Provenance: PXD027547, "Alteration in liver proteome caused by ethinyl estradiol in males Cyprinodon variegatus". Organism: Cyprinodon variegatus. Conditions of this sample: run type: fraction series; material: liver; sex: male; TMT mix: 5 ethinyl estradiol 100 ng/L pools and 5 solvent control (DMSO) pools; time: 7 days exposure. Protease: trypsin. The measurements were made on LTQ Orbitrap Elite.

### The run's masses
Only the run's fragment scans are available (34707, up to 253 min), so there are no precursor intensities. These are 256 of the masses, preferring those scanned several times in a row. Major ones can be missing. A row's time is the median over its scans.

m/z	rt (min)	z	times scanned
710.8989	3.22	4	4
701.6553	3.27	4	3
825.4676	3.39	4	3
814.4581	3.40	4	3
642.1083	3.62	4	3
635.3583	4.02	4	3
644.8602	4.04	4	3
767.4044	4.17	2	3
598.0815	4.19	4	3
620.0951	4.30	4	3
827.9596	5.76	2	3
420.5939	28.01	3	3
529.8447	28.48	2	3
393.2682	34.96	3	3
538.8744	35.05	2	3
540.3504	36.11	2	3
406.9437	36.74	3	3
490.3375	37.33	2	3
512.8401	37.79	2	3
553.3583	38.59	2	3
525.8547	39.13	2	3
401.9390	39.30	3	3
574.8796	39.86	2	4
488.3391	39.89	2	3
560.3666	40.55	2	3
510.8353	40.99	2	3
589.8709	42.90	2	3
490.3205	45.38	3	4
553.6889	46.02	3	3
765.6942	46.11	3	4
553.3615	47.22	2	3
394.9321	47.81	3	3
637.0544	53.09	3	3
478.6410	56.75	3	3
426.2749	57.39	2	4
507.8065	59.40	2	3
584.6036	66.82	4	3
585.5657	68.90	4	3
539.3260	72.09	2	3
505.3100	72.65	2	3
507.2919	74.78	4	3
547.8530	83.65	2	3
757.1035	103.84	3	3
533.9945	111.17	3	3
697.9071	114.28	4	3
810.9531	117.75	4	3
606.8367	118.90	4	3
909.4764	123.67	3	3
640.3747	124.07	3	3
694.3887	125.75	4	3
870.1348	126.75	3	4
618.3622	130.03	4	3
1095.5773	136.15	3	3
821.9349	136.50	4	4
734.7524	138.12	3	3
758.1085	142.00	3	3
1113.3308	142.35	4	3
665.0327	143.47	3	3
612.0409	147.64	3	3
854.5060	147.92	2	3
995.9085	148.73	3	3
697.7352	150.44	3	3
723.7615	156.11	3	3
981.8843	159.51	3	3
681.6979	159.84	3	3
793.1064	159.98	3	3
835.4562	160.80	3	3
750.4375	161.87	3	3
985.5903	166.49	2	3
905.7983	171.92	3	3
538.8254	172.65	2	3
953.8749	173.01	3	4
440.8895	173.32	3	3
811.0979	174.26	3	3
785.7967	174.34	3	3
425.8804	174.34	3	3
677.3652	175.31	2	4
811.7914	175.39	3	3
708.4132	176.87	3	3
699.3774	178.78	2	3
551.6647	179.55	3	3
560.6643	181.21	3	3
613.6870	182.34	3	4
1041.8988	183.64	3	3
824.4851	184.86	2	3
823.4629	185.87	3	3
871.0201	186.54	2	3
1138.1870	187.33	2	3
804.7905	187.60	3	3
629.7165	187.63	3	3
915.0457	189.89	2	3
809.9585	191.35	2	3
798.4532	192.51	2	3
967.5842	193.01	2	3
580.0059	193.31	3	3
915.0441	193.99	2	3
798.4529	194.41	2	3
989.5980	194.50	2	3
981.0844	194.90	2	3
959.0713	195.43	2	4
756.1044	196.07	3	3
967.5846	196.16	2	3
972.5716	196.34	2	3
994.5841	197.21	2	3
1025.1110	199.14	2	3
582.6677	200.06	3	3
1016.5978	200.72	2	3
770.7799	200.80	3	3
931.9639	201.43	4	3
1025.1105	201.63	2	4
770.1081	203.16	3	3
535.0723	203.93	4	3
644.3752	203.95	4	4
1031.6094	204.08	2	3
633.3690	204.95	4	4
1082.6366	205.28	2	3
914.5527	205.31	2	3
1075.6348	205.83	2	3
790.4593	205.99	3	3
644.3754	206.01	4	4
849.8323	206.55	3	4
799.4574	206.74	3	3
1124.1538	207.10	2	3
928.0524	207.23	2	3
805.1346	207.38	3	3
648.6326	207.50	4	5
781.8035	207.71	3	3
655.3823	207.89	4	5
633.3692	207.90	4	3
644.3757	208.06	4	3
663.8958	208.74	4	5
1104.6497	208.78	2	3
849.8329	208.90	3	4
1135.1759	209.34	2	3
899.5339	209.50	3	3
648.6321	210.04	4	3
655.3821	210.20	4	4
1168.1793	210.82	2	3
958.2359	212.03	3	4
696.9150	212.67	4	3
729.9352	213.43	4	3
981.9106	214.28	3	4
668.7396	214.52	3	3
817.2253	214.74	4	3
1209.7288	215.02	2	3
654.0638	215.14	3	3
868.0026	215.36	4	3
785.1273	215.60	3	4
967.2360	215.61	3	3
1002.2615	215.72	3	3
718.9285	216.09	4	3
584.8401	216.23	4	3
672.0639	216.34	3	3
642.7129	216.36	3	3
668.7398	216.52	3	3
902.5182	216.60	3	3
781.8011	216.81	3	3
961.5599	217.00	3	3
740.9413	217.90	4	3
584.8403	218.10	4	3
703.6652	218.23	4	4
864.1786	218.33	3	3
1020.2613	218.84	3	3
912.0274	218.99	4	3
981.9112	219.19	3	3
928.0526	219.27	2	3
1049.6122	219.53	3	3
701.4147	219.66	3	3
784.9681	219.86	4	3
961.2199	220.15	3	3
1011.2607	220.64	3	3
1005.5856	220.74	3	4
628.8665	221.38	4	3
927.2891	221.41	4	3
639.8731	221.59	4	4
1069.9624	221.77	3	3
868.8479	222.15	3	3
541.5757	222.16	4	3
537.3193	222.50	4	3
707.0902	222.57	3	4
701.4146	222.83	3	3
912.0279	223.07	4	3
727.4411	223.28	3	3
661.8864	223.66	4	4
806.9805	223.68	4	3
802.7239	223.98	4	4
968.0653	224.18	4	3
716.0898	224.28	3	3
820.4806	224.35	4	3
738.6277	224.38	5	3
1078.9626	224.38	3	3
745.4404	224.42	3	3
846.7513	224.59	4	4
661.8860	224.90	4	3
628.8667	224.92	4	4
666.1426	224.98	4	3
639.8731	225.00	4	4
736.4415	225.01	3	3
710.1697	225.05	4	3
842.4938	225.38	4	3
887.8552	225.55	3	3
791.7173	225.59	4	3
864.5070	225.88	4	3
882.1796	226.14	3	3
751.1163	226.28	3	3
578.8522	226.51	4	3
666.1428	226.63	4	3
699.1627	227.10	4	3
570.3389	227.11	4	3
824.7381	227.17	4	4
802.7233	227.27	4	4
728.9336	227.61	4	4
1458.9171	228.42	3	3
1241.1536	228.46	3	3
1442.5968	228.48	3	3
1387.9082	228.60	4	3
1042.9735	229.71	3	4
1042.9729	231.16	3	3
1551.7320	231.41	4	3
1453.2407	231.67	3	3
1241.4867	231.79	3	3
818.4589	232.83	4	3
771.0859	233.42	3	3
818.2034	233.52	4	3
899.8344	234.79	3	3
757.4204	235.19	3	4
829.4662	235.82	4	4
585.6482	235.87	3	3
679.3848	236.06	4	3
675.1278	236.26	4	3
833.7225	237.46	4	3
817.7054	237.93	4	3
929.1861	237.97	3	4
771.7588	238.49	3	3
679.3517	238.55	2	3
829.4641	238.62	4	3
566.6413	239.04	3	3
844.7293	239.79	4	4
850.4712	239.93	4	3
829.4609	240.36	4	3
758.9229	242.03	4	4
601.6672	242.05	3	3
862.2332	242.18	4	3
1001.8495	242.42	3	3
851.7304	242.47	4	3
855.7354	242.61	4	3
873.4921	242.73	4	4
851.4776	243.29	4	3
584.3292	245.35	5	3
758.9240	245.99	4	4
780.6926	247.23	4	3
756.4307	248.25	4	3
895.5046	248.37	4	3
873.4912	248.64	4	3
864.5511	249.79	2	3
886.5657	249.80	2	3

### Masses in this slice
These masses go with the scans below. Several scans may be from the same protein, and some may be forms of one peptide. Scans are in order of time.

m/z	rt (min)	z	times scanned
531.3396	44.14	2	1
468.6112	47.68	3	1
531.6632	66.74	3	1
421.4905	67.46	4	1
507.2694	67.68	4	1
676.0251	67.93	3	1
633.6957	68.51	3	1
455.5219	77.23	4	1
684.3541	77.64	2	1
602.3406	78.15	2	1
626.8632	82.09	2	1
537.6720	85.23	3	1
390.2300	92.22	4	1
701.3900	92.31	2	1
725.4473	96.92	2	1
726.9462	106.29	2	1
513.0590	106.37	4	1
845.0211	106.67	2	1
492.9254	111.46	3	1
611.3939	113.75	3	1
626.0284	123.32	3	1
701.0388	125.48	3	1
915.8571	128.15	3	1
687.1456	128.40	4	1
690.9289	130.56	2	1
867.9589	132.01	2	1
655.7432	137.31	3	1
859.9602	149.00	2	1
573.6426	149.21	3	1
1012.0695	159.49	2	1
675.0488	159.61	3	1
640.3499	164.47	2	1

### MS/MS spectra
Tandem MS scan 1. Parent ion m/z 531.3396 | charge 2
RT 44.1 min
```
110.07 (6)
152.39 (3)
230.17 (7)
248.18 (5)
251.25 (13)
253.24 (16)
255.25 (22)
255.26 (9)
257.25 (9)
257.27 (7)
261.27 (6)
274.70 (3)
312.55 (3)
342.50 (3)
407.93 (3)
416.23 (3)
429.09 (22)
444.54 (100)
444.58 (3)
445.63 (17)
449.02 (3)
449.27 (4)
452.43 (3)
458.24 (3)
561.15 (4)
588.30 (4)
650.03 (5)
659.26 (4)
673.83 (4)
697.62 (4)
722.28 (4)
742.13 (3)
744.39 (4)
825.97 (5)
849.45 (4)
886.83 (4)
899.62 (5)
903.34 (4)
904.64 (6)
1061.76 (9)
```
Best candidate: no reliable match

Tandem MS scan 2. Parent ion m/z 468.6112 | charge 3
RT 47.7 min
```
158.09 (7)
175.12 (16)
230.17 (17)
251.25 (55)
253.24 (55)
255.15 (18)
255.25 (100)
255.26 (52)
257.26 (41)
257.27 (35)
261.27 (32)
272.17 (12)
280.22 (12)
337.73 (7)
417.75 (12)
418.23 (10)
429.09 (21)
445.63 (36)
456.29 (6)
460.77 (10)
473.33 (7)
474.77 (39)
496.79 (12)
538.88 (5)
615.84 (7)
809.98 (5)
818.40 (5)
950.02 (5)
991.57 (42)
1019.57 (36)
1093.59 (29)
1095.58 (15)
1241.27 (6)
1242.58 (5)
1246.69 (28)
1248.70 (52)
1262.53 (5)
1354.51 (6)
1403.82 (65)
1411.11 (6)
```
Best candidate: [+229.1629]-K[+229.1629]SC[+57.0215]NALPR
Confidence in the match: fairly confident, 95%
Lower-ranked matches: -
Identified fragments: y1-17 at 158.09, y1 at 175.12, cleaved tag at 230.17, y2-17 at 255.15, y2 at 272.17, b2^2 at 337.73, b3^2 at 417.75, y4 at 456.29, b4^2 at 474.77, a5 at 991.57, b5 at 1019.57, prec at 1403.82

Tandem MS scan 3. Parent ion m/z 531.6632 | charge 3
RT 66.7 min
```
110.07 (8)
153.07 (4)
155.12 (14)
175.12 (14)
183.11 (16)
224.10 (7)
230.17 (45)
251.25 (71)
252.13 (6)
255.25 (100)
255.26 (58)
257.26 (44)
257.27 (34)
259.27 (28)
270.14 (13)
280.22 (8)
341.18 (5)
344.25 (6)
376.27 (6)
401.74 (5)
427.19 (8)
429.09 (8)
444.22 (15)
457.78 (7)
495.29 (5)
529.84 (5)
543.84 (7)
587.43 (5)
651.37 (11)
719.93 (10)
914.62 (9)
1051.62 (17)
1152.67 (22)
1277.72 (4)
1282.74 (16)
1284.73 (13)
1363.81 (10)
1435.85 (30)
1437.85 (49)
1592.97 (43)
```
Best candidate: [+229.1629]-K[+229.1629]QGGLGSMK[+229.1629]
Confidence in the match: leaning, 80%
Lower-ranked matches: [+229.1629]-K[+229.1629]QGGLGAM[+15.9949]K[+229.1629] - doubtful, 10%
More than one sequence is compatible with the scan.
Identified fragments (first sequence): cleaved tag at 230.17, y1 at 376.27, b7^2 at 543.84, b1 at 587.43, y4 at 651.37, prec at 1592.97

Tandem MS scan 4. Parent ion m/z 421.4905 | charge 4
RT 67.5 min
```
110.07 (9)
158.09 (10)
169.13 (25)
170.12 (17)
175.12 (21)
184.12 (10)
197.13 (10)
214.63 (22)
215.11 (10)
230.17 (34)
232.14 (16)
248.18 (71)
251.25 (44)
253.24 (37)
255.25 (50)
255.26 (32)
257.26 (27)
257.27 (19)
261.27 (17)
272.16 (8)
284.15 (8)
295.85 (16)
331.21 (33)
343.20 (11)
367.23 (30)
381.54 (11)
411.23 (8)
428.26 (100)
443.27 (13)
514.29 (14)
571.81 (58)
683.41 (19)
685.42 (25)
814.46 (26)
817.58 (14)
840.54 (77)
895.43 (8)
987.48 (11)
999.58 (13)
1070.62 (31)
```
Best candidate: GILRQITMNDLPVGR
Confidence in the match: fairly confident, 90%
Lower-ranked matches: -
Identified fragments: y1-17 at 158.09, y1 at 175.12, y4^2 at 214.63, y2-17 at 215.11, y2 at 232.14, y3 at 331.21, int. QIT at 343.20, y4-17 at 411.23, y4 at 428.26, b9^2 at 514.29, b10^2 at 571.81

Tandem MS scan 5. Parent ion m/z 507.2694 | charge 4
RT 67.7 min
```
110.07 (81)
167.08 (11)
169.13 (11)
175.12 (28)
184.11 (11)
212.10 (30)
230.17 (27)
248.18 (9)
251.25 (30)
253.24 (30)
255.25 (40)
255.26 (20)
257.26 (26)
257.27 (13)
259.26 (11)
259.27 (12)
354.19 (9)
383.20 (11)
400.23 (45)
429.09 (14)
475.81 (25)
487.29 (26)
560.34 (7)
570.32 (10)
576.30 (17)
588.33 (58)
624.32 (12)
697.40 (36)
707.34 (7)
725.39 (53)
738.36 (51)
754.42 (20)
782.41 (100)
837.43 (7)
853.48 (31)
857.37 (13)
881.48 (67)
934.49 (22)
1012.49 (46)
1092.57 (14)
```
Best candidate: [+229.1629]-WATHGVPNPVNSHPQR
Confidence in the match: confident, 99%
Lower-ranked matches: -
Identified fragments: Imm-H at 110.07, y1 at 175.12, int. PN-28 at 184.11, int. PN at 212.10, cleaved tag at 230.17, b4-18^2 at 354.19, y3-17 at 383.20, y3 at 400.23, b2 at 487.29, a3 at 560.34, b3-18 at 570.32, b3 at 588.33, y5 at 624.32, a4 at 697.40, b4 at 725.39, y6 at 738.36, a5 at 754.42, b5 at 782.41, y7 at 837.43, a6 at 853.48, b6 at 881.48, y8 at 934.49, b8 at 1092.57

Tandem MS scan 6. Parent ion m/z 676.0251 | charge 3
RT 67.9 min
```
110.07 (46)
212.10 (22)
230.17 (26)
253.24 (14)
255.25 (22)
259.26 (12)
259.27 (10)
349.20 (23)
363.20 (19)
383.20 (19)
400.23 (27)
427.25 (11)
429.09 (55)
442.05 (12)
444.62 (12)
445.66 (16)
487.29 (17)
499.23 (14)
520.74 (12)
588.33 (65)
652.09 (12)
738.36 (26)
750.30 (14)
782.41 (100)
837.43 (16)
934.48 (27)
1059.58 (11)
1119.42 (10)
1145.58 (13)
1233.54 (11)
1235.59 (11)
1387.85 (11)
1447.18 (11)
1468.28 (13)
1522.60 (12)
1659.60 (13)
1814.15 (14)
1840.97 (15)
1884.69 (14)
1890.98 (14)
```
The same neutral mass as scan 5, in a different charge state and at about the same time. The peaks in common include scan 5's b2, b3, b5, y3, y6, y7 and y8.
Best candidate: [+229.1629]-WATHGVPNPVNSHPQR
Confidence in the match: confident, 99%
Lower-ranked matches: -
Identified fragments: Imm-H at 110.07, int. PN at 212.10, cleaved tag at 230.17, b4^2 at 363.20, y3-17 at 383.20, y3 at 400.23, b2 at 487.29, b3 at 588.33, y6 at 738.36, b5 at 782.41, y7 at 837.43, y8 at 934.48, y10 at 1145.58

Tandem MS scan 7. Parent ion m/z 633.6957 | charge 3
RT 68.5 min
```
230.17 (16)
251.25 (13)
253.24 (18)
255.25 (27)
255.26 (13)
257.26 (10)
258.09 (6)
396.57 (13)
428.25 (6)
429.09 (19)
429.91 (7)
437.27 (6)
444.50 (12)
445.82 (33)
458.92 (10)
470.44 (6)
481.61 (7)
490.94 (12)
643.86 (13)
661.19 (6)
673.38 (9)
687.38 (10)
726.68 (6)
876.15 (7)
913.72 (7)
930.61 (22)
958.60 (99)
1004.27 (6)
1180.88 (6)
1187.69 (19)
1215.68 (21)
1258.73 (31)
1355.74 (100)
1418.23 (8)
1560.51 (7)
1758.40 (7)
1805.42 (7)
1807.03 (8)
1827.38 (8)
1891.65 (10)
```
Best candidate: [+229.1629]-APNTAELRIC[+57.0215]RVNR
Confidence in the match: doubtful, 25%
Lower-ranked matches: -
Identified fragments: cleaved tag at 230.17, y10^2 at 643.86, y9 at 1215.68, b10 at 1355.74

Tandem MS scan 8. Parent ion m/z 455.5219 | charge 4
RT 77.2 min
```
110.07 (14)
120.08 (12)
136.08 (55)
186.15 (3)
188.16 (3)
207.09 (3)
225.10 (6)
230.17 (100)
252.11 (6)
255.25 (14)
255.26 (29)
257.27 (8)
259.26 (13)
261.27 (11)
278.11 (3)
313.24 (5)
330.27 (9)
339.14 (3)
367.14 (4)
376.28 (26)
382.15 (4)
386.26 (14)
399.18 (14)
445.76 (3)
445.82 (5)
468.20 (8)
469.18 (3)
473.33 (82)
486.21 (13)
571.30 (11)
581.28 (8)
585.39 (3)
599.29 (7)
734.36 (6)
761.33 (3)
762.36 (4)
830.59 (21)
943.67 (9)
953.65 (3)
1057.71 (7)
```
Best candidate: FNHSLYNLK[+229.1629]PK[+229.1629]
Confidence in the match: confident, 99%
Lower-ranked matches: -
Identified fragments: Imm-H at 110.07, Imm-F at 120.08, Imm-Y at 136.08, int. HS-18 at 207.09, int. HS at 225.10, cleaved tag at 230.17, int. NH at 252.11, int. YN at 278.11, int. NHS at 339.14, y1 at 376.28, b3-17 at 382.15, b3 at 399.18, b4-18 at 468.20, b4-17 at 469.18, y2 at 473.33, b4 at 486.21, a5 at 571.30, b5-18 at 581.28, int. NLK[+229.1629] at 585.39, b5 at 599.29, a6 at 734.36, b6 at 762.36, y3 at 830.59, y4 at 943.67, y5 at 1057.71

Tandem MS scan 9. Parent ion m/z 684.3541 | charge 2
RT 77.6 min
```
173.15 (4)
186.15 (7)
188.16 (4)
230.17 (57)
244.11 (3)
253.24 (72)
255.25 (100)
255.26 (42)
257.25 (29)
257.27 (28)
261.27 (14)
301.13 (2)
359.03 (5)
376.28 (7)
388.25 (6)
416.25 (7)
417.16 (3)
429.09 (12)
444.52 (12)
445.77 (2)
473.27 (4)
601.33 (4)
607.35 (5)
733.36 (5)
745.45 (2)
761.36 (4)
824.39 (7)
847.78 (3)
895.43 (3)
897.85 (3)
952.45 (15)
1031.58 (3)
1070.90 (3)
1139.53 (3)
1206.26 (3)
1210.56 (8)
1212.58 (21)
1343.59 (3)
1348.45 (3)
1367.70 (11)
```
Best candidate: [+229.1629]-WGAGC[+57.0215]AC[+57.0215]K[+229.1629]
Confidence in the match: fairly confident, 90%
Lower-ranked matches: -
Identified fragments: cleaved tag at 230.17, y1 at 376.28, a1 at 388.25, b1 at 416.25, b2 at 473.27, b4 at 601.33, y3 at 607.35, a5 at 733.36, b5 at 761.36, y5 at 824.39, y6 at 895.43, y7 at 952.45, prec at 1367.70

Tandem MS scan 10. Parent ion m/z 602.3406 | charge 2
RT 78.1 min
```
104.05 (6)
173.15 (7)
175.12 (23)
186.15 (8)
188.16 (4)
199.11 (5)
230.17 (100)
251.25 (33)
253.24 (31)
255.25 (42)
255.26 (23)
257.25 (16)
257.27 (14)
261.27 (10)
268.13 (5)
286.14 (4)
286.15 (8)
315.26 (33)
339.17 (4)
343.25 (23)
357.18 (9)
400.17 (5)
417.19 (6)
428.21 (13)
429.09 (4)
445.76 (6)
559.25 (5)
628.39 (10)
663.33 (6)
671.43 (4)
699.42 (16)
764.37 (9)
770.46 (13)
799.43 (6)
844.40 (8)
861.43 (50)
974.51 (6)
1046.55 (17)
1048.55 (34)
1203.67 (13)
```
Best candidate: [+229.1629]-LPTSAAMQR
Confidence in the match: confident, 99%
Lower-ranked matches: -
Identified fragments: Imm-M at 104.05, y1 at 175.12, cleaved tag at 230.17, int. PTS-18 at 268.13, int. PTS at 286.14, y2-17 at 286.15, a1 at 315.26, b1 at 343.25, int. PTSA at 357.18, y3-17 at 417.19, int. PTSAA at 428.21, int. PTSAAM at 559.25, b4 at 628.39, y6 at 663.33, a5 at 671.43, b5 at 699.42, y7 at 764.37, b6 at 770.46, y8-17 at 844.40, y8 at 861.43, prec at 1203.67

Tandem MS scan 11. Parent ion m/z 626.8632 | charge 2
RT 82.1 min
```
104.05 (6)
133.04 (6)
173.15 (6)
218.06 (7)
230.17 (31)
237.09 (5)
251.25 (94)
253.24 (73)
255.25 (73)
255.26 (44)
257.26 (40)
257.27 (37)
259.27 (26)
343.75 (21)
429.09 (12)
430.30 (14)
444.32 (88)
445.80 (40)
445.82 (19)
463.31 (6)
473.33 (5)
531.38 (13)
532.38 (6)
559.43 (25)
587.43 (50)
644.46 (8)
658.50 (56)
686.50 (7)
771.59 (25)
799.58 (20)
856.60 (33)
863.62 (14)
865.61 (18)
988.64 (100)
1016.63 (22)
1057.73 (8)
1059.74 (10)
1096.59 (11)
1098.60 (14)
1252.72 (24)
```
Best candidate: [+229.1629]-K[+229.1629]VIGC[+57.0215]MS
Confidence in the match: confident, 98%
Lower-ranked matches: -
Identified fragments: Imm-M at 104.05, Imm-C(cam) at 133.04, cleaved tag at 230.17, y2 at 237.09, a1 at 559.43, b1 at 587.43, a2 at 658.50, b2 at 686.50, a3 at 771.59, b3 at 799.58, b4 at 856.60, a5 at 988.64, b5 at 1016.63, prec at 1252.72

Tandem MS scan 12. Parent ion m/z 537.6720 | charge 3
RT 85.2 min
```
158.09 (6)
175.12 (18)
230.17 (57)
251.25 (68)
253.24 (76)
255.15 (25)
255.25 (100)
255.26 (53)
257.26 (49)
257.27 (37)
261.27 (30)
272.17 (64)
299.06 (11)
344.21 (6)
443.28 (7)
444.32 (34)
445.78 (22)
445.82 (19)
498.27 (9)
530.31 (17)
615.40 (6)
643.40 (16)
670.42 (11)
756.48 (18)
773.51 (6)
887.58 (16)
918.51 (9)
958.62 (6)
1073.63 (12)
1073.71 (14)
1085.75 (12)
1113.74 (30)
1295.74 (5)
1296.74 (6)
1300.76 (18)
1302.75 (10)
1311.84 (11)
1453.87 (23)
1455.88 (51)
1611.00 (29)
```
Best candidate: [+229.1629]-GGVSLLK[+229.1629]PEPR
Confidence in the match: confident, 99%
Lower-ranked matches: -
Identified fragments: y1-17 at 158.09, y1 at 175.12, cleaved tag at 230.17, y2-17 at 255.15, y2 at 272.17, b2 at 344.21, b3 at 443.28, y4 at 498.27, b4 at 530.31, a5 at 615.40, b5 at 643.40, b9^2 at 670.42, b6 at 756.48, a7 at 1085.75, b7 at 1113.74, prec at 1611.00

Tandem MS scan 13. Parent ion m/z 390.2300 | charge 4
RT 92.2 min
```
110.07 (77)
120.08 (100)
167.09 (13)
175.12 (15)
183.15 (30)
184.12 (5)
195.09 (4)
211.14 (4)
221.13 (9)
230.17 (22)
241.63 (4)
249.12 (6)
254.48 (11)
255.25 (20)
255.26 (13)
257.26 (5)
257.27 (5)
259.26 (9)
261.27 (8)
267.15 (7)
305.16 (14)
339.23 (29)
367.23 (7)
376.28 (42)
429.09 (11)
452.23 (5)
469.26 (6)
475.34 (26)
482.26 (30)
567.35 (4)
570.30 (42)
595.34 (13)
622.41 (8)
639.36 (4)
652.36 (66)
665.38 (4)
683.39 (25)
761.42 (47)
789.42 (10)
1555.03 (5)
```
Best candidate: [+229.1629]-HDLGHFFVK[+229.1629]
Confidence in the match: confident, 99%
Lower-ranked matches: -
Identified fragments: Imm-H at 110.07, Imm-F at 120.08, int. GH-28 at 167.09, b1^2 at 184.12, int. GH at 195.09, cleaved tag at 230.17, b2^2 at 241.63, a1 at 339.23, b1 at 367.23, y1 at 376.28, y2 at 475.34, b2 at 482.26, a3 at 567.35, b3 at 595.34, y3 at 622.41, b4 at 652.36, a5 at 761.42, b5 at 789.42

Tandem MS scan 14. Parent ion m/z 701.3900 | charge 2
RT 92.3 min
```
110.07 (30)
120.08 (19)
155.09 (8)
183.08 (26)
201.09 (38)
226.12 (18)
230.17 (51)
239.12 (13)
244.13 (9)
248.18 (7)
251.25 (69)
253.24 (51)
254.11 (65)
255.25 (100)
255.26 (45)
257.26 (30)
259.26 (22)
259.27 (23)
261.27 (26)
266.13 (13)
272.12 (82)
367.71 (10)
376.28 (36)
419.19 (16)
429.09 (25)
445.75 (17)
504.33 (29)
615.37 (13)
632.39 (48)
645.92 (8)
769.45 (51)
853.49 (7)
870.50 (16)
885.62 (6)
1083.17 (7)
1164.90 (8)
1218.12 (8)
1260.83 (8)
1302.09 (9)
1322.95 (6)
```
Best candidate: [+42.0106]-ASAFLTHQQK[+229.1629]
Confidence in the match: confident, 99%
Lower-ranked matches: -
Identified fragments: Imm-H at 110.07, Imm-F at 120.08, b2-18 at 183.08, b2 at 201.09, cleaved tag at 230.17, int. TH at 239.12, a3 at 244.13, b3-18 at 254.11, int. HQ at 266.13, b3 at 272.12, y1 at 376.28, b4 at 419.19, y2 at 504.33, y3-17 at 615.37, y3 at 632.39, y4 at 769.45, y5 at 870.50

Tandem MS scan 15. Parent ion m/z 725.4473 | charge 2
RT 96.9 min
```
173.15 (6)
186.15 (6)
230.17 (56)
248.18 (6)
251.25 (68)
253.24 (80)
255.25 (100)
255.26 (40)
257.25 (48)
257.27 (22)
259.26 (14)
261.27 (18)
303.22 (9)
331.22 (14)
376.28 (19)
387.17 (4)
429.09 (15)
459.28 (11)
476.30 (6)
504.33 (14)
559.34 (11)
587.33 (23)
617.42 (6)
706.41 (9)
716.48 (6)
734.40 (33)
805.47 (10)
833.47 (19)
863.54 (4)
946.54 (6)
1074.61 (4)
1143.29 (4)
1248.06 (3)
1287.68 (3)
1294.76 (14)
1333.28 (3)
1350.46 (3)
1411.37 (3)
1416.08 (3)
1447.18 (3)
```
Best candidate: [+229.1629]-TQQFVIQK[+229.1629]
Confidence in the match: confident, 99%
Lower-ranked matches: -
Identified fragments: cleaved tag at 230.17, a1 at 303.22, b1 at 331.22, y1 at 376.28, b2 at 459.28, y2 at 504.33, a3 at 559.34, b3 at 587.33, y3 at 617.42, a4 at 706.41, y4 at 716.48, b4 at 734.40, a5 at 805.47, b5 at 833.47, y5 at 863.54, b6 at 946.54, b7 at 1074.61

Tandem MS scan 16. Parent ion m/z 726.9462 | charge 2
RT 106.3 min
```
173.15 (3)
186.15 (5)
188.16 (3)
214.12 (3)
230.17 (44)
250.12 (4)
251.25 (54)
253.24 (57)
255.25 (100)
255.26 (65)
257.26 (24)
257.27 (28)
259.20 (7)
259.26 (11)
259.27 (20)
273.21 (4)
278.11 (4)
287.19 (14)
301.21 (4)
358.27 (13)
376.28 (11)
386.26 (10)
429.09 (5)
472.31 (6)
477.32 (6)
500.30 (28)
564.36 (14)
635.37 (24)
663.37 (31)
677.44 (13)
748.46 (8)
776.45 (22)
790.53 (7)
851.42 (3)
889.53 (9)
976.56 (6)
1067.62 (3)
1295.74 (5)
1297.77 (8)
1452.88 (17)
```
Best candidate: [+229.1629]-GVNYIISTK[+229.1629]
Confidence in the match: confident, 99%
Lower-ranked matches: -
Identified fragments: cleaved tag at 230.17, a1 at 259.20, b1 at 287.19, a2 at 358.27, y1 at 376.28, b2 at 386.26, a3 at 472.31, y2 at 477.32, b3 at 500.30, y3 at 564.36, a4 at 635.37, b4 at 663.37, y4 at 677.44, a5 at 748.46, b5 at 776.45, y5 at 790.53, b6 at 889.53, b7 at 976.56, prec at 1452.88

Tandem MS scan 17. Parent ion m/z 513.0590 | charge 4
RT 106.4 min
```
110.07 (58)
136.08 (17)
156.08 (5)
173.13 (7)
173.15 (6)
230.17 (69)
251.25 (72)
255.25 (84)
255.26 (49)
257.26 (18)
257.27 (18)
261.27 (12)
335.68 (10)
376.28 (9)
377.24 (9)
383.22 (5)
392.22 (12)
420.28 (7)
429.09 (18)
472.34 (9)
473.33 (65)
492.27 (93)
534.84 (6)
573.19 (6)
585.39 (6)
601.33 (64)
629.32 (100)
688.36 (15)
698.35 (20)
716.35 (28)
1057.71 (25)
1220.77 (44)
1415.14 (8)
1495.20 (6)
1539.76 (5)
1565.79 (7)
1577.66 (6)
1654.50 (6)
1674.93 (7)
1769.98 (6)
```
Relative to scan 8, the neutral mass is about 230.15 Da heavier. Recurring here: that scan's y1, y2 and y5. Shifted by that mass: scan 8's b3 to 629.32, b4 to 716.35.
Best candidate: [+229.1629]-FN[+0.9840]HSLYNLK[+229.1629]PK[+229.1629]
Confidence in the match: confident, 99%
Lower-ranked matches: -
Identified fragments: Imm-H at 110.07, Imm-Y at 136.08, cleaved tag at 230.17, y1 at 376.28, b1 at 377.24, y4^2 at 472.34, y2 at 473.33, b2 at 492.27, int. NLK[+229.1629] at 585.39, a3 at 601.33, b3 at 629.32, a4 at 688.36, b4-18 at 698.35, b4 at 716.35, y5 at 1057.71, y6 at 1220.77

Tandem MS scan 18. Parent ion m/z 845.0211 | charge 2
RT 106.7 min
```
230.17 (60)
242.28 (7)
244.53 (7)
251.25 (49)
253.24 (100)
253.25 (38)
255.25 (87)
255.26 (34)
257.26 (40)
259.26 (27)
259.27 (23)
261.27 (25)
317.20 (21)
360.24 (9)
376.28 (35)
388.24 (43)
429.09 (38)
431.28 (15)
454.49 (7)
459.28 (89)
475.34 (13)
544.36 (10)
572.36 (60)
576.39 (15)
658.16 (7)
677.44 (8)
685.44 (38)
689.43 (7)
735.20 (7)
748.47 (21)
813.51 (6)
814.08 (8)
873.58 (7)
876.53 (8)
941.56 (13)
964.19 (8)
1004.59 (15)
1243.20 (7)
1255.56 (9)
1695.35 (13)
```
Best candidate: [+229.1629]-SAALIQQATTVK[+229.1629]
Confidence in the match: confident, 99%
Lower-ranked matches: -
Identified fragments: cleaved tag at 230.17, b1 at 317.20, a2 at 360.24, y1 at 376.28, b2 at 388.24, a3 at 431.28, b3 at 459.28, y2 at 475.34, a4 at 544.36, b4 at 572.36, y3 at 576.39, y4 at 677.44, b5 at 685.44, y5 at 748.47, b6 at 813.51, y6 at 876.53, b7 at 941.56, y7 at 1004.59

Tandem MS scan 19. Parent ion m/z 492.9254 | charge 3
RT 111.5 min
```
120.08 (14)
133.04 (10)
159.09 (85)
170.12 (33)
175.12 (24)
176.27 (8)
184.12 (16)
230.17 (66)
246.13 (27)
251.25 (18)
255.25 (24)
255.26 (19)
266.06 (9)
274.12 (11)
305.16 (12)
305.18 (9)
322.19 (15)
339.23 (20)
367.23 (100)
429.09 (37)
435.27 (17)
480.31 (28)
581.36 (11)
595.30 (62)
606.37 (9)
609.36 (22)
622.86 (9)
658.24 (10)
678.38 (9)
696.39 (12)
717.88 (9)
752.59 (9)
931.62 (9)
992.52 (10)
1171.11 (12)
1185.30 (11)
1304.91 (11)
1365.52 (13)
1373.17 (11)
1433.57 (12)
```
Best candidate: [+229.1629]-HLESWC[+57.0215]IFR
Confidence in the match: confident, 99%
Lower-ranked matches: -
Identified fragments: Imm-F at 120.08, Imm-C(cam) at 133.04, Imm-W at 159.09, y1 at 175.12, b1^2 at 184.12, cleaved tag at 230.17, int. SW at 274.12, y2-17 at 305.16, b3^2 at 305.18, y2 at 322.19, a1 at 339.23, b1 at 367.23, y3 at 435.27, b2 at 480.31, a3 at 581.36, y4 at 595.30, b3 at 609.36, b4-18 at 678.38, b4 at 696.39

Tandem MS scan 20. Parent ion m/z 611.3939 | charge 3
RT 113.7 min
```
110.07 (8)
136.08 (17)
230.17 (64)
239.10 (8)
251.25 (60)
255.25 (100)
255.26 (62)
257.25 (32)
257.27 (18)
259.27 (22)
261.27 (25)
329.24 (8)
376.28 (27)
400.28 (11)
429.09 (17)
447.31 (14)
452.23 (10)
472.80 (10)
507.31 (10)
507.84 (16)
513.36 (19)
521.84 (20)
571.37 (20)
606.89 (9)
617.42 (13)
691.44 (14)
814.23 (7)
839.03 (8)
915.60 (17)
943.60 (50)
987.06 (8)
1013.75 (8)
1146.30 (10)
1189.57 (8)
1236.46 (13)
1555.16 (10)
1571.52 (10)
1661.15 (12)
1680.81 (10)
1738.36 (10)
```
Best candidate: [+229.1629]-VK[+229.1629]QEVVAIMK[+229.1629]
Confidence in the match: confident, 98%
Lower-ranked matches: -
Identified fragments: cleaved tag at 230.17, b1 at 329.24, y1 at 376.28, y2 at 507.31, b5^2 at 521.84, b6^2 at 571.37, b7^2 at 606.89, y4 at 691.44, a4 at 915.60, b4 at 943.60

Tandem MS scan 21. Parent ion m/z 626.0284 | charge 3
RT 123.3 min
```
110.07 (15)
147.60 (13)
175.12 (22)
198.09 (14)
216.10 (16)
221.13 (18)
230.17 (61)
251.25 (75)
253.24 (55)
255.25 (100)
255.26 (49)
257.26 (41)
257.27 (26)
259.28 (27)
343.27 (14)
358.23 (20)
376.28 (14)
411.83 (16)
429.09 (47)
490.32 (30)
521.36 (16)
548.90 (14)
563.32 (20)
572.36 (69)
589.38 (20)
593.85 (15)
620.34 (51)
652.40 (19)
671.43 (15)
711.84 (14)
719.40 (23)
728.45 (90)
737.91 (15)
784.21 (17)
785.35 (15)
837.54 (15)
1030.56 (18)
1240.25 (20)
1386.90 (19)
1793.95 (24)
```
Best candidate: [+229.1629]-GALTVGITNTVGSTISR
Confidence in the match: confident, 99%
Lower-ranked matches: -
Identified fragments: y1 at 175.12, cleaved tag at 230.17, b2 at 358.23, y5 at 563.32, b4 at 572.36, y6 at 620.34, b5 at 671.43, y7 at 719.40, b6 at 728.45

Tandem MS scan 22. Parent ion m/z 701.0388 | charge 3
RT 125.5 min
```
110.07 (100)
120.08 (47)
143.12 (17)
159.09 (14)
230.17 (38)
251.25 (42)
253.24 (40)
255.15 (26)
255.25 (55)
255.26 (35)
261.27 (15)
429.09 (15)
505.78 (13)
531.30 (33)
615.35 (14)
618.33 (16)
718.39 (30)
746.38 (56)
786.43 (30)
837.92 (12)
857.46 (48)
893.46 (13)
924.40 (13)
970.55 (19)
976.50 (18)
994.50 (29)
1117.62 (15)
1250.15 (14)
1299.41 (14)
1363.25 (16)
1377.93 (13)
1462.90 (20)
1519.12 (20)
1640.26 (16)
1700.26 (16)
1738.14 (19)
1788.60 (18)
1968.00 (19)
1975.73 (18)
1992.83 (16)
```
Best candidate: [+229.1629]-SVDSQFTHLAWINTPR
Confidence in the match: confident, 99%
Lower-ranked matches: -
Identified fragments: Imm-H at 110.07, Imm-F at 120.08, Imm-W at 159.09, cleaved tag at 230.17, y2-17 at 255.15, b3 at 531.30, b4 at 618.33, a5 at 718.39, b5 at 746.38, y6 at 786.43, y7 at 857.46, b6 at 893.46, y8 at 970.55, b7-18 at 976.50, b7 at 994.50

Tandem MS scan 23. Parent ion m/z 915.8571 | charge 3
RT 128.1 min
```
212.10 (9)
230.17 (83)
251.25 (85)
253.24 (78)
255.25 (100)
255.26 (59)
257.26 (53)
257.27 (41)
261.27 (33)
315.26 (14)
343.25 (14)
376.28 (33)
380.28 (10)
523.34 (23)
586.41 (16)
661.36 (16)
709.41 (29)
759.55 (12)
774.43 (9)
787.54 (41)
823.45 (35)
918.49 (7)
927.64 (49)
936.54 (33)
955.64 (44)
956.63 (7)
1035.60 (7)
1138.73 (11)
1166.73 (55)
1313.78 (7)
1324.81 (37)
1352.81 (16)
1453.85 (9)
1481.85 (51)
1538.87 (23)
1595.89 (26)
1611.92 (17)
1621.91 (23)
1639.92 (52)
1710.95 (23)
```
Best candidate: [+229.1629]-ISK[+229.1629]PAPNWEGTAVINGEFK[+229.1629]
Confidence in the match: confident, 99%
Lower-ranked matches: -
Identified fragments: int. PN at 212.10, cleaved tag at 230.17, a1 at 315.26, b1 at 343.25, y1 at 376.28, y2 at 523.34, y4 at 709.41, a3 at 759.55, b3 at 787.54, y5 at 823.45, a5 at 927.64, y6 at 936.54, b5 at 955.64, y7 at 1035.60, a7 at 1138.73, b7 at 1166.73, a8 at 1324.81, b8 at 1352.81, a9 at 1453.85, b9 at 1481.85, b10 at 1538.87, a11 at 1611.92, b11-18 at 1621.91, b11 at 1639.92, b12 at 1710.95

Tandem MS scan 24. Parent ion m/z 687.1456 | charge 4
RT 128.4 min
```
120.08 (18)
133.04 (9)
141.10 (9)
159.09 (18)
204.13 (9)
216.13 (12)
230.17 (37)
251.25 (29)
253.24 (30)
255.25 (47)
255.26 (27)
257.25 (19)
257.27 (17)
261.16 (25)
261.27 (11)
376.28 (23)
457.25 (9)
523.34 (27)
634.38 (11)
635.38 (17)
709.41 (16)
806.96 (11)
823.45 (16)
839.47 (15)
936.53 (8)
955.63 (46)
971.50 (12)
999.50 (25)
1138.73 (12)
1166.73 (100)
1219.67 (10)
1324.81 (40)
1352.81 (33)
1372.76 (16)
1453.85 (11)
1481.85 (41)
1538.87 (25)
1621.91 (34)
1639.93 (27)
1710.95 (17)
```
Same neutral mass as scan 23, in a different charge state and at about the same time. The peaks in common include that scan's b10, b11, b12, y1, y2, y4, y5 and y6.
Best candidate: [+229.1629]-ISK[+229.1629]PAPNWEGTAVINGEFK[+229.1629]
Confidence in the match: confident, 99%
Lower-ranked matches: -
Identified fragments: Imm-F at 120.08, Imm-W at 159.09, cleaved tag at 230.17, y1 at 376.28, y2 at 523.34, y3-18 at 634.38, y4 at 709.41, y5 at 823.45, y6 at 936.53, b5 at 955.63, y16-17^2 at 971.50, a7 at 1138.73, b7 at 1166.73, a8 at 1324.81, b8 at 1352.81, a9 at 1453.85, b9 at 1481.85, b10 at 1538.87, b11-18 at 1621.91, b11 at 1639.93, b12 at 1710.95

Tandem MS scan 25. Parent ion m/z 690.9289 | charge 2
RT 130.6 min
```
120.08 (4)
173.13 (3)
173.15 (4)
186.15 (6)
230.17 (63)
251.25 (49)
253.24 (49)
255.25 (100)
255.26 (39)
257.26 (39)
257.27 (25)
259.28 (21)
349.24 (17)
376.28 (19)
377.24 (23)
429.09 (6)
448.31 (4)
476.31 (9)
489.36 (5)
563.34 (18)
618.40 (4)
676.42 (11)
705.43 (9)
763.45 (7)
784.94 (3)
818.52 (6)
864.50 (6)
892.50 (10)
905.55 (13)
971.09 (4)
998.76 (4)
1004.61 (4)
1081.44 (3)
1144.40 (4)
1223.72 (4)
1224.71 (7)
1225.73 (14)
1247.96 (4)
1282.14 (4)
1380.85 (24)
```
Best candidate: [+229.1629]-FVSLSEIK[+229.1629]
Confidence in the match: confident, 99%
Lower-ranked matches: -
Identified fragments: Imm-F at 120.08, cleaved tag at 230.17, a1 at 349.24, y1 at 376.28, b1 at 377.24, a2 at 448.31, b2 at 476.31, y2 at 489.36, b3 at 563.34, y3 at 618.40, b4 at 676.42, y4 at 705.43, b5 at 763.45, y5 at 818.52, a6 at 864.50, b6 at 892.50, y6 at 905.55, y7 at 1004.61, prec at 1380.85

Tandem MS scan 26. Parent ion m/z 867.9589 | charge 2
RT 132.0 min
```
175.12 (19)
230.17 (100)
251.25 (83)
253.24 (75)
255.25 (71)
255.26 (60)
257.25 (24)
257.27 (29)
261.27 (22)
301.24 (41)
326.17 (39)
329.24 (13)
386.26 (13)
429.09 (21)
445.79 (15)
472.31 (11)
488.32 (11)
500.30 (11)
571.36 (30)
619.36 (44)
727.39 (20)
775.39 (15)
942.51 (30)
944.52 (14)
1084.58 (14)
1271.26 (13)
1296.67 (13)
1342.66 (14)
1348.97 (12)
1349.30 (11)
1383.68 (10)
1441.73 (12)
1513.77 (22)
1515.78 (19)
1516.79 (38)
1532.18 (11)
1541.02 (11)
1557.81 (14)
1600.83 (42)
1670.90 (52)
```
Best candidate: [+229.1629]-VGNSGM[+15.9949]PLDMLISR
Confidence in the match: fairly confident, 95%
Lower-ranked matches: -
Identified fragments: y1 at 175.12, cleaved tag at 230.17, a1 at 301.24, b1 at 329.24, b2 at 386.26, a3 at 472.31, y4 at 488.32, b3 at 500.30, y5 at 619.36, b6-64 at 727.39, y8 at 944.52, y10-64 at 1084.58, b11-18 at 1342.66

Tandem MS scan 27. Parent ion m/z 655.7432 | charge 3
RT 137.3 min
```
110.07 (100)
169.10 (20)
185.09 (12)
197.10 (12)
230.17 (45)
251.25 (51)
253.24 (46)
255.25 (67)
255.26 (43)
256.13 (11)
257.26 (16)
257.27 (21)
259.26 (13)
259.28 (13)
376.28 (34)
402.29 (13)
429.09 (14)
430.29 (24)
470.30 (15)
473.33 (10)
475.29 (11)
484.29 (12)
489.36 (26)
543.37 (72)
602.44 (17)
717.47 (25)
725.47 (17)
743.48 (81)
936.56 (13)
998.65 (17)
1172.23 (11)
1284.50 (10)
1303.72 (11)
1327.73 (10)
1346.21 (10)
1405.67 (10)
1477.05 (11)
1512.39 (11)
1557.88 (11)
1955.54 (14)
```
Best candidate: [+229.1629]-SLLLSHSPAIDILK[+229.1629]
Confidence in the match: confident, 99%
Lower-ranked matches: -
Identified fragments: Imm-H at 110.07, int. PA at 169.10, int. SP at 185.09, cleaved tag at 230.17, int. SPA at 256.13, y1 at 376.28, a2 at 402.29, b2 at 430.29, b7-18^2 at 475.29, b7^2 at 484.29, y2 at 489.36, b3 at 543.37, y3 at 602.44, y4 at 717.47, b5-18 at 725.47, b5 at 743.48, y7 at 998.65

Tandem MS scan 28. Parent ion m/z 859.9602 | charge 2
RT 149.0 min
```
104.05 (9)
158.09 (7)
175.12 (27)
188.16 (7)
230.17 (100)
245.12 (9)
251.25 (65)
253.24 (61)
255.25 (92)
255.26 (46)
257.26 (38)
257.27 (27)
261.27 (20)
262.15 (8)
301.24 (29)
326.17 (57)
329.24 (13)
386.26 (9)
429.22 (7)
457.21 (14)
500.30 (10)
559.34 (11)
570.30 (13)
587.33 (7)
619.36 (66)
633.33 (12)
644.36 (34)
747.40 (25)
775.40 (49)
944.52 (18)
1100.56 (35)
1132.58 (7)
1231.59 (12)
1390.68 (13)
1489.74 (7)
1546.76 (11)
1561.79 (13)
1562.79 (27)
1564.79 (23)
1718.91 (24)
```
Against scan 26, the neutral mass is about 16.00 Da lighter. Shared peaks include that scan's b1, b2, b3, y1, y5 and y8.
Best candidate: [+229.1629]-VGNSGMPLDMLISR
Confidence in the match: confident, 99%
Lower-ranked matches: -
Identified fragments: Imm-M at 104.05, y1-17 at 158.09, y1 at 175.12, cleaved tag at 230.17, y2-17 at 245.12, y2 at 262.15, a1 at 301.24, int. PLD at 326.17, b1 at 329.24, b2 at 386.26, int. MPLD at 457.21, b3 at 500.30, a4 at 559.34, int. PLDML at 570.30, b4 at 587.33, y5 at 619.36, b5 at 644.36, a6 at 747.40, b6 at 775.40, y8 at 944.52, b9 at 1100.56, y10 at 1132.58, b10 at 1231.59, y13 at 1390.68, prec at 1718.91

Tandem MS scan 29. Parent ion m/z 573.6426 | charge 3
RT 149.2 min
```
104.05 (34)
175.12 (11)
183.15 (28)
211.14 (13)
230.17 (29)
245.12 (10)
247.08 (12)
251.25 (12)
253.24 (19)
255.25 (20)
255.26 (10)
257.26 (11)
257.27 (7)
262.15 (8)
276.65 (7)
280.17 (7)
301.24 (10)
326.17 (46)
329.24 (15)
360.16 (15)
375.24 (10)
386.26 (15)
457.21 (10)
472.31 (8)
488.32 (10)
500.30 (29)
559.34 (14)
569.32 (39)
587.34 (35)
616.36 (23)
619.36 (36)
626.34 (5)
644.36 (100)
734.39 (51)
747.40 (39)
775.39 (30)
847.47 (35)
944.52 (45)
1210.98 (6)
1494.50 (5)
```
Same neutral mass as scan 28, in a different charge state and at about the same time. The peaks in common include that scan's b3, b4, b5, b6, y1, y2, y5 and y8.
Best candidate: [+229.1629]-VGNSGMPLDMLISR
Confidence in the match: confident, 99%
Lower-ranked matches: -
Identified fragments: Imm-M at 104.05, y1 at 175.12, int. PL-28 at 183.15, int. PL at 211.14, cleaved tag at 230.17, y2-17 at 245.12, int. DM at 247.08, y2 at 262.15, a1 at 301.24, int. PLD at 326.17, b1 at 329.24, int. LDM at 360.16, y3 at 375.24, b2 at 386.26, int. MPLD at 457.21, a3 at 472.31, y4 at 488.32, b3 at 500.30, a4 at 559.34, b4-18 at 569.32, b4 at 587.34, a5 at 616.36, y5 at 619.36, b5-18 at 626.34, b5 at 644.36, y6 at 734.39, a6 at 747.40, b6 at 775.39, y7 at 847.47, y8 at 944.52

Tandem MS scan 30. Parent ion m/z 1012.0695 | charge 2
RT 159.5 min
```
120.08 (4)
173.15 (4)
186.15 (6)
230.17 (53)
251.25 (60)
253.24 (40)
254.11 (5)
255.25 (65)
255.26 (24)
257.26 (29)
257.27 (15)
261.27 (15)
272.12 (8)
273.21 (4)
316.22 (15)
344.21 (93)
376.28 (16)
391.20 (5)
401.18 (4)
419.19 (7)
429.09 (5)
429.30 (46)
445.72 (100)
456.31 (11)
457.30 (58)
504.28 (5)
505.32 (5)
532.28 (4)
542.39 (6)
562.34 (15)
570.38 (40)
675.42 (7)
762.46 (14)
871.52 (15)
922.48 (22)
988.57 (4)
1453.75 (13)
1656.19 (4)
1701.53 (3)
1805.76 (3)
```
Best candidate: [+229.1629]-NILPSSFIC[+57.0215]SLGEK[+229.1629]
Confidence in the match: confident, 99%
Lower-ranked matches: -
Identified fragments: Imm-F at 120.08, cleaved tag at 230.17, int. PSS-18 at 254.11, int. PSS at 272.12, a1 at 316.22, b1 at 344.21, y1 at 376.28, int. PSSF at 419.19, a2 at 429.30, b2 at 457.30, y2 at 505.32, int. PSSFI at 532.28, a3 at 542.39, y3 at 562.34, b3 at 570.38, y4 at 675.42, y5 at 762.46, y6 at 922.48, b7 at 988.57, y11 at 1453.75

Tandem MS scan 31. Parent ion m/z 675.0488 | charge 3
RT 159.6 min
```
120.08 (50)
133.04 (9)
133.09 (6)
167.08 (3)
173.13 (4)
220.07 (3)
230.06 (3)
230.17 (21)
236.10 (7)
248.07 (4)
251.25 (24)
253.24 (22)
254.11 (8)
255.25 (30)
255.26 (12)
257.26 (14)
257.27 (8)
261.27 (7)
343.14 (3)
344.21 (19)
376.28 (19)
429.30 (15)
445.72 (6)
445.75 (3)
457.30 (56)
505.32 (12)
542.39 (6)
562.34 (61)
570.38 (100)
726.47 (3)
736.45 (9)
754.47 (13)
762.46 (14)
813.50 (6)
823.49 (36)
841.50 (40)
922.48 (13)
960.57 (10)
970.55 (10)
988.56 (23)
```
Same neutral mass as scan 30, in a different charge state and at about the same time. The peaks in common include scan 30's b2, b3, b7, y1, y2, y3, y5 and y6.
Best candidate: [+229.1629]-NILPSSFIC[+57.0215]SLGEK[+229.1629]
Confidence in the match: confident, 99%
Lower-ranked matches: -
Identified fragments: Imm-F at 120.08, Imm-C(cam) at 133.04, int. C[+57.0215]S-28 at 220.07, int. C[+57.0215]S-18 at 230.06, cleaved tag at 230.17, int. C[+57.0215]S at 248.07, b1 at 344.21, y1 at 376.28, a2 at 429.30, b2 at 457.30, y2 at 505.32, a3 at 542.39, y3 at 562.34, b3 at 570.38, a5 at 726.47, b5-18 at 736.45, b5 at 754.47, y5 at 762.46, a6 at 813.50, b6-18 at 823.49, b6 at 841.50, y6 at 922.48, a7 at 960.57, b7-18 at 970.55, b7 at 988.56

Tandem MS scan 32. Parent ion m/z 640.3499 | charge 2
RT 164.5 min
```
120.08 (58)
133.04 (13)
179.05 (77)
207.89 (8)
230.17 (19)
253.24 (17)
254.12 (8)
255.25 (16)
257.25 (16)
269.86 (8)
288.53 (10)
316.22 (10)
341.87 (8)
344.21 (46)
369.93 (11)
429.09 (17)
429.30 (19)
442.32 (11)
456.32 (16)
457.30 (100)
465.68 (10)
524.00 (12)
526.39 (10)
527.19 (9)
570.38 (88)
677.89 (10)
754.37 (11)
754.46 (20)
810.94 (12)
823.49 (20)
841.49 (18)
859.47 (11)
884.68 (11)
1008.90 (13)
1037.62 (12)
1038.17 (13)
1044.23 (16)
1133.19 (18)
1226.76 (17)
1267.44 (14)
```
Compared with scan 30, the neutral mass is about 743.44 Da lighter. Recurring here: scan 30's b1, b2 and b3. Shifted by that mass: scan 30's y6 to 179.05 (y1 here).
Best candidate: [+229.1629]-NILPSSFIC[+57.0215]
Confidence in the match: confident, 99%
Lower-ranked matches: -
Identified fragments: Imm-F at 120.08, Imm-C(cam) at 133.04, y1 at 179.05, cleaved tag at 230.17, a1 at 316.22, b1 at 344.21, a2 at 429.30, b2 at 457.30, b3 at 570.38, b5 at 754.46, b6-18 at 823.49, b6 at 841.49

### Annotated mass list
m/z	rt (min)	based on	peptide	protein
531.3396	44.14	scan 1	unknown	-
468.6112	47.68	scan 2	[+229.1629]-K[+229.1629]SC[+57.0215]NALPR	glutamine--fructose-6-phosphate transaminase (isomerizing) (A0A3Q2FRW6)
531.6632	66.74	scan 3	[+229.1629]-K[+229.1629]QGGLGSMK[+229.1629] (uncertain)	thioredoxin-dependent peroxiredoxin (A0A3Q2D9G5), if the peptide is right
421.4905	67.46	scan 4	GILRQITMNDLPVGR	thioredoxin-dependent peroxiredoxin (A0A3Q2D9G5)
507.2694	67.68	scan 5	[+229.1629]-WATHGVPNPVNSHPQR	glutamine--fructose-6-phosphate transaminase (isomerizing) (A0A3Q2FRW6)
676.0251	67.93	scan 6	[+229.1629]-WATHGVPNPVNSHPQR	glutamine--fructose-6-phosphate transaminase (isomerizing) (A0A3Q2FRW6)
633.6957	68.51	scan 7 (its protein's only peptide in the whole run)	[+229.1629]-APNTAELRIC[+57.0215]RVNR (only a guess)	REL proto-oncogene, NF-kB subunit (A0A3Q2D6Q1), if the peptide is right (rests on one peptide)
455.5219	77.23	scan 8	FNHSLYNLK[+229.1629]PK[+229.1629]	Flavin-containing monooxygenase (A0A3Q2DRW9)
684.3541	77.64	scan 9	[+229.1629]-WGAGC[+57.0215]AC[+57.0215]K[+229.1629]	Alpha-L-fucosidase (A0A3Q2D1D6)
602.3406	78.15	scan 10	[+229.1629]-LPTSAAMQR	Flavin-containing monooxygenase (A0A3Q2DRW9)
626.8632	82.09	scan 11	[+229.1629]-K[+229.1629]VIGC[+57.0215]MS	Biliverdin reductase B (A0A3Q2E5V0)
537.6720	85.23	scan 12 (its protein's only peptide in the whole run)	[+229.1629]-GGVSLLK[+229.1629]PEPR	Abhydrolase domain containing 16A, phospholipase (A0A3Q2DIK5) (rests on one peptide)
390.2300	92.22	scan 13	[+229.1629]-HDLGHFFVK[+229.1629]	Biliverdin reductase B (A0A3Q2E5V0)
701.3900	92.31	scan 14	[+42.0106]-ASAFLTHQQK[+229.1629]	NADH dehydrogenase [ubiquinone] 1 beta subcomplex subunit 9 (A0A3Q2C9K6)
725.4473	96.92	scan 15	[+229.1629]-TQQFVIQK[+229.1629]	Alpha-L-fucosidase (A0A3Q2D1D6)
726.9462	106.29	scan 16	[+229.1629]-GVNYIISTK[+229.1629]	Diphosphomevalonate decarboxylase (A0A3Q2DE61)
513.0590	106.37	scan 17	[+229.1629]-FN[+0.9840]HSLYNLK[+229.1629]PK[+229.1629]	Flavin-containing monooxygenase (A0A3Q2DRW9)
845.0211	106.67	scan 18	[+229.1629]-SAALIQQATTVK[+229.1629]	Large ribosomal subunit protein uL6 (A0A3Q2CKD1)
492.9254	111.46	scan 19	[+229.1629]-HLESWC[+57.0215]IFR	NADH dehydrogenase [ubiquinone] 1 beta subcomplex subunit 9 (A0A3Q2C9K6)
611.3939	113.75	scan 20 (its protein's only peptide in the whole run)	[+229.1629]-VK[+229.1629]QEVVAIMK[+229.1629]	Golgin A4 (A0A3Q2FQ01) (rests on one peptide)
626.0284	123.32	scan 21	[+229.1629]-GALTVGITNTVGSTISR	glutamine--fructose-6-phosphate transaminase (isomerizing) (A0A3Q2FRW6)
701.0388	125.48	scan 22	[+229.1629]-SVDSQFTHLAWINTPR	thioredoxin-dependent peroxiredoxin (A0A3Q2D9G5)
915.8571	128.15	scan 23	[+229.1629]-ISK[+229.1629]PAPNWEGTAVINGEFK[+229.1629]	thioredoxin-dependent peroxiredoxin (A0A3Q2D9G5)
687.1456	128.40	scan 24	[+229.1629]-ISK[+229.1629]PAPNWEGTAVINGEFK[+229.1629]	thioredoxin-dependent peroxiredoxin (A0A3Q2D9G5)
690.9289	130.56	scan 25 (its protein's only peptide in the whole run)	[+229.1629]-FVSLSEIK[+229.1629]	Ribosome production factor 2 homolog (A0A3Q2FBZ7) (rests on one peptide)
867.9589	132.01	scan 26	[+229.1629]-VGNSGM[+15.9949]PLDMLISR	Flavin-containing monooxygenase (A0A3Q2DRW9)
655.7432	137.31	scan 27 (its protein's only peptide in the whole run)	[+229.1629]-SLLLSHSPAIDILK[+229.1629]	Threonine synthase like 1 (A0A3Q2CPL6) (rests on one peptide)
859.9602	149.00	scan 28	[+229.1629]-VGNSGMPLDMLISR	Flavin-containing monooxygenase (A0A3Q2DRW9)
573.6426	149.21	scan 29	[+229.1629]-VGNSGMPLDMLISR	Flavin-containing monooxygenase (A0A3Q2DRW9)
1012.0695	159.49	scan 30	[+229.1629]-NILPSSFIC[+57.0215]SLGEK[+229.1629]	Flavin-containing monooxygenase (A0A3Q2DRW9)
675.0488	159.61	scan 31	[+229.1629]-NILPSSFIC[+57.0215]SLGEK[+229.1629]	Flavin-containing monooxygenase (A0A3Q2DRW9)
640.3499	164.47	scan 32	[+229.1629]-NILPSSFIC[+57.0215]	Flavin-containing monooxygenase (A0A3Q2DRW9)

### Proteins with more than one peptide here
- Scans 2, 5, 6 and 21: 3 peptides of glutamine--fructose-6-phosphate transaminase (isomerizing) (A0A3Q2FRW6). These scans cover residues 96-111, 234-241 and 441-457 of its 682 residues.
- Scans 4, 22, 23 and 24: 3 peptides of thioredoxin-dependent peroxiredoxin (A0A3Q2D9G5). These scans cover residues 70-88, 138-153 and 198-212 of its 260 residues. Scan 3 may belong here too.
- Scans 8, 10, 17, 26, 28, 29, 30, 31 and 32: 5 peptides of Flavin-containing monooxygenase (A0A3Q2DRW9). These scans cover residues 92-105, 112-125, 131-141 and 158-166 of its 315 residues.
- Scans 9 and 15: 2 peptides of Alpha-L-fucosidase (A0A3Q2D1D6). These scans cover residues 187-194 and 249-256 of its 448 residues.
- Scans 11 and 13: 2 peptides of Biliverdin reductase B (A0A3Q2E5V0). These scans cover residues 106-112 and 180-188 of its 207 residues.
- Scans 14 and 19: 2 peptides of NADH dehydrogenase [ubiquinone] 1 beta subcomplex subunit 9 (A0A3Q2C9K6). These scans cover residues 2-11 and 22-30 of its 175 residues.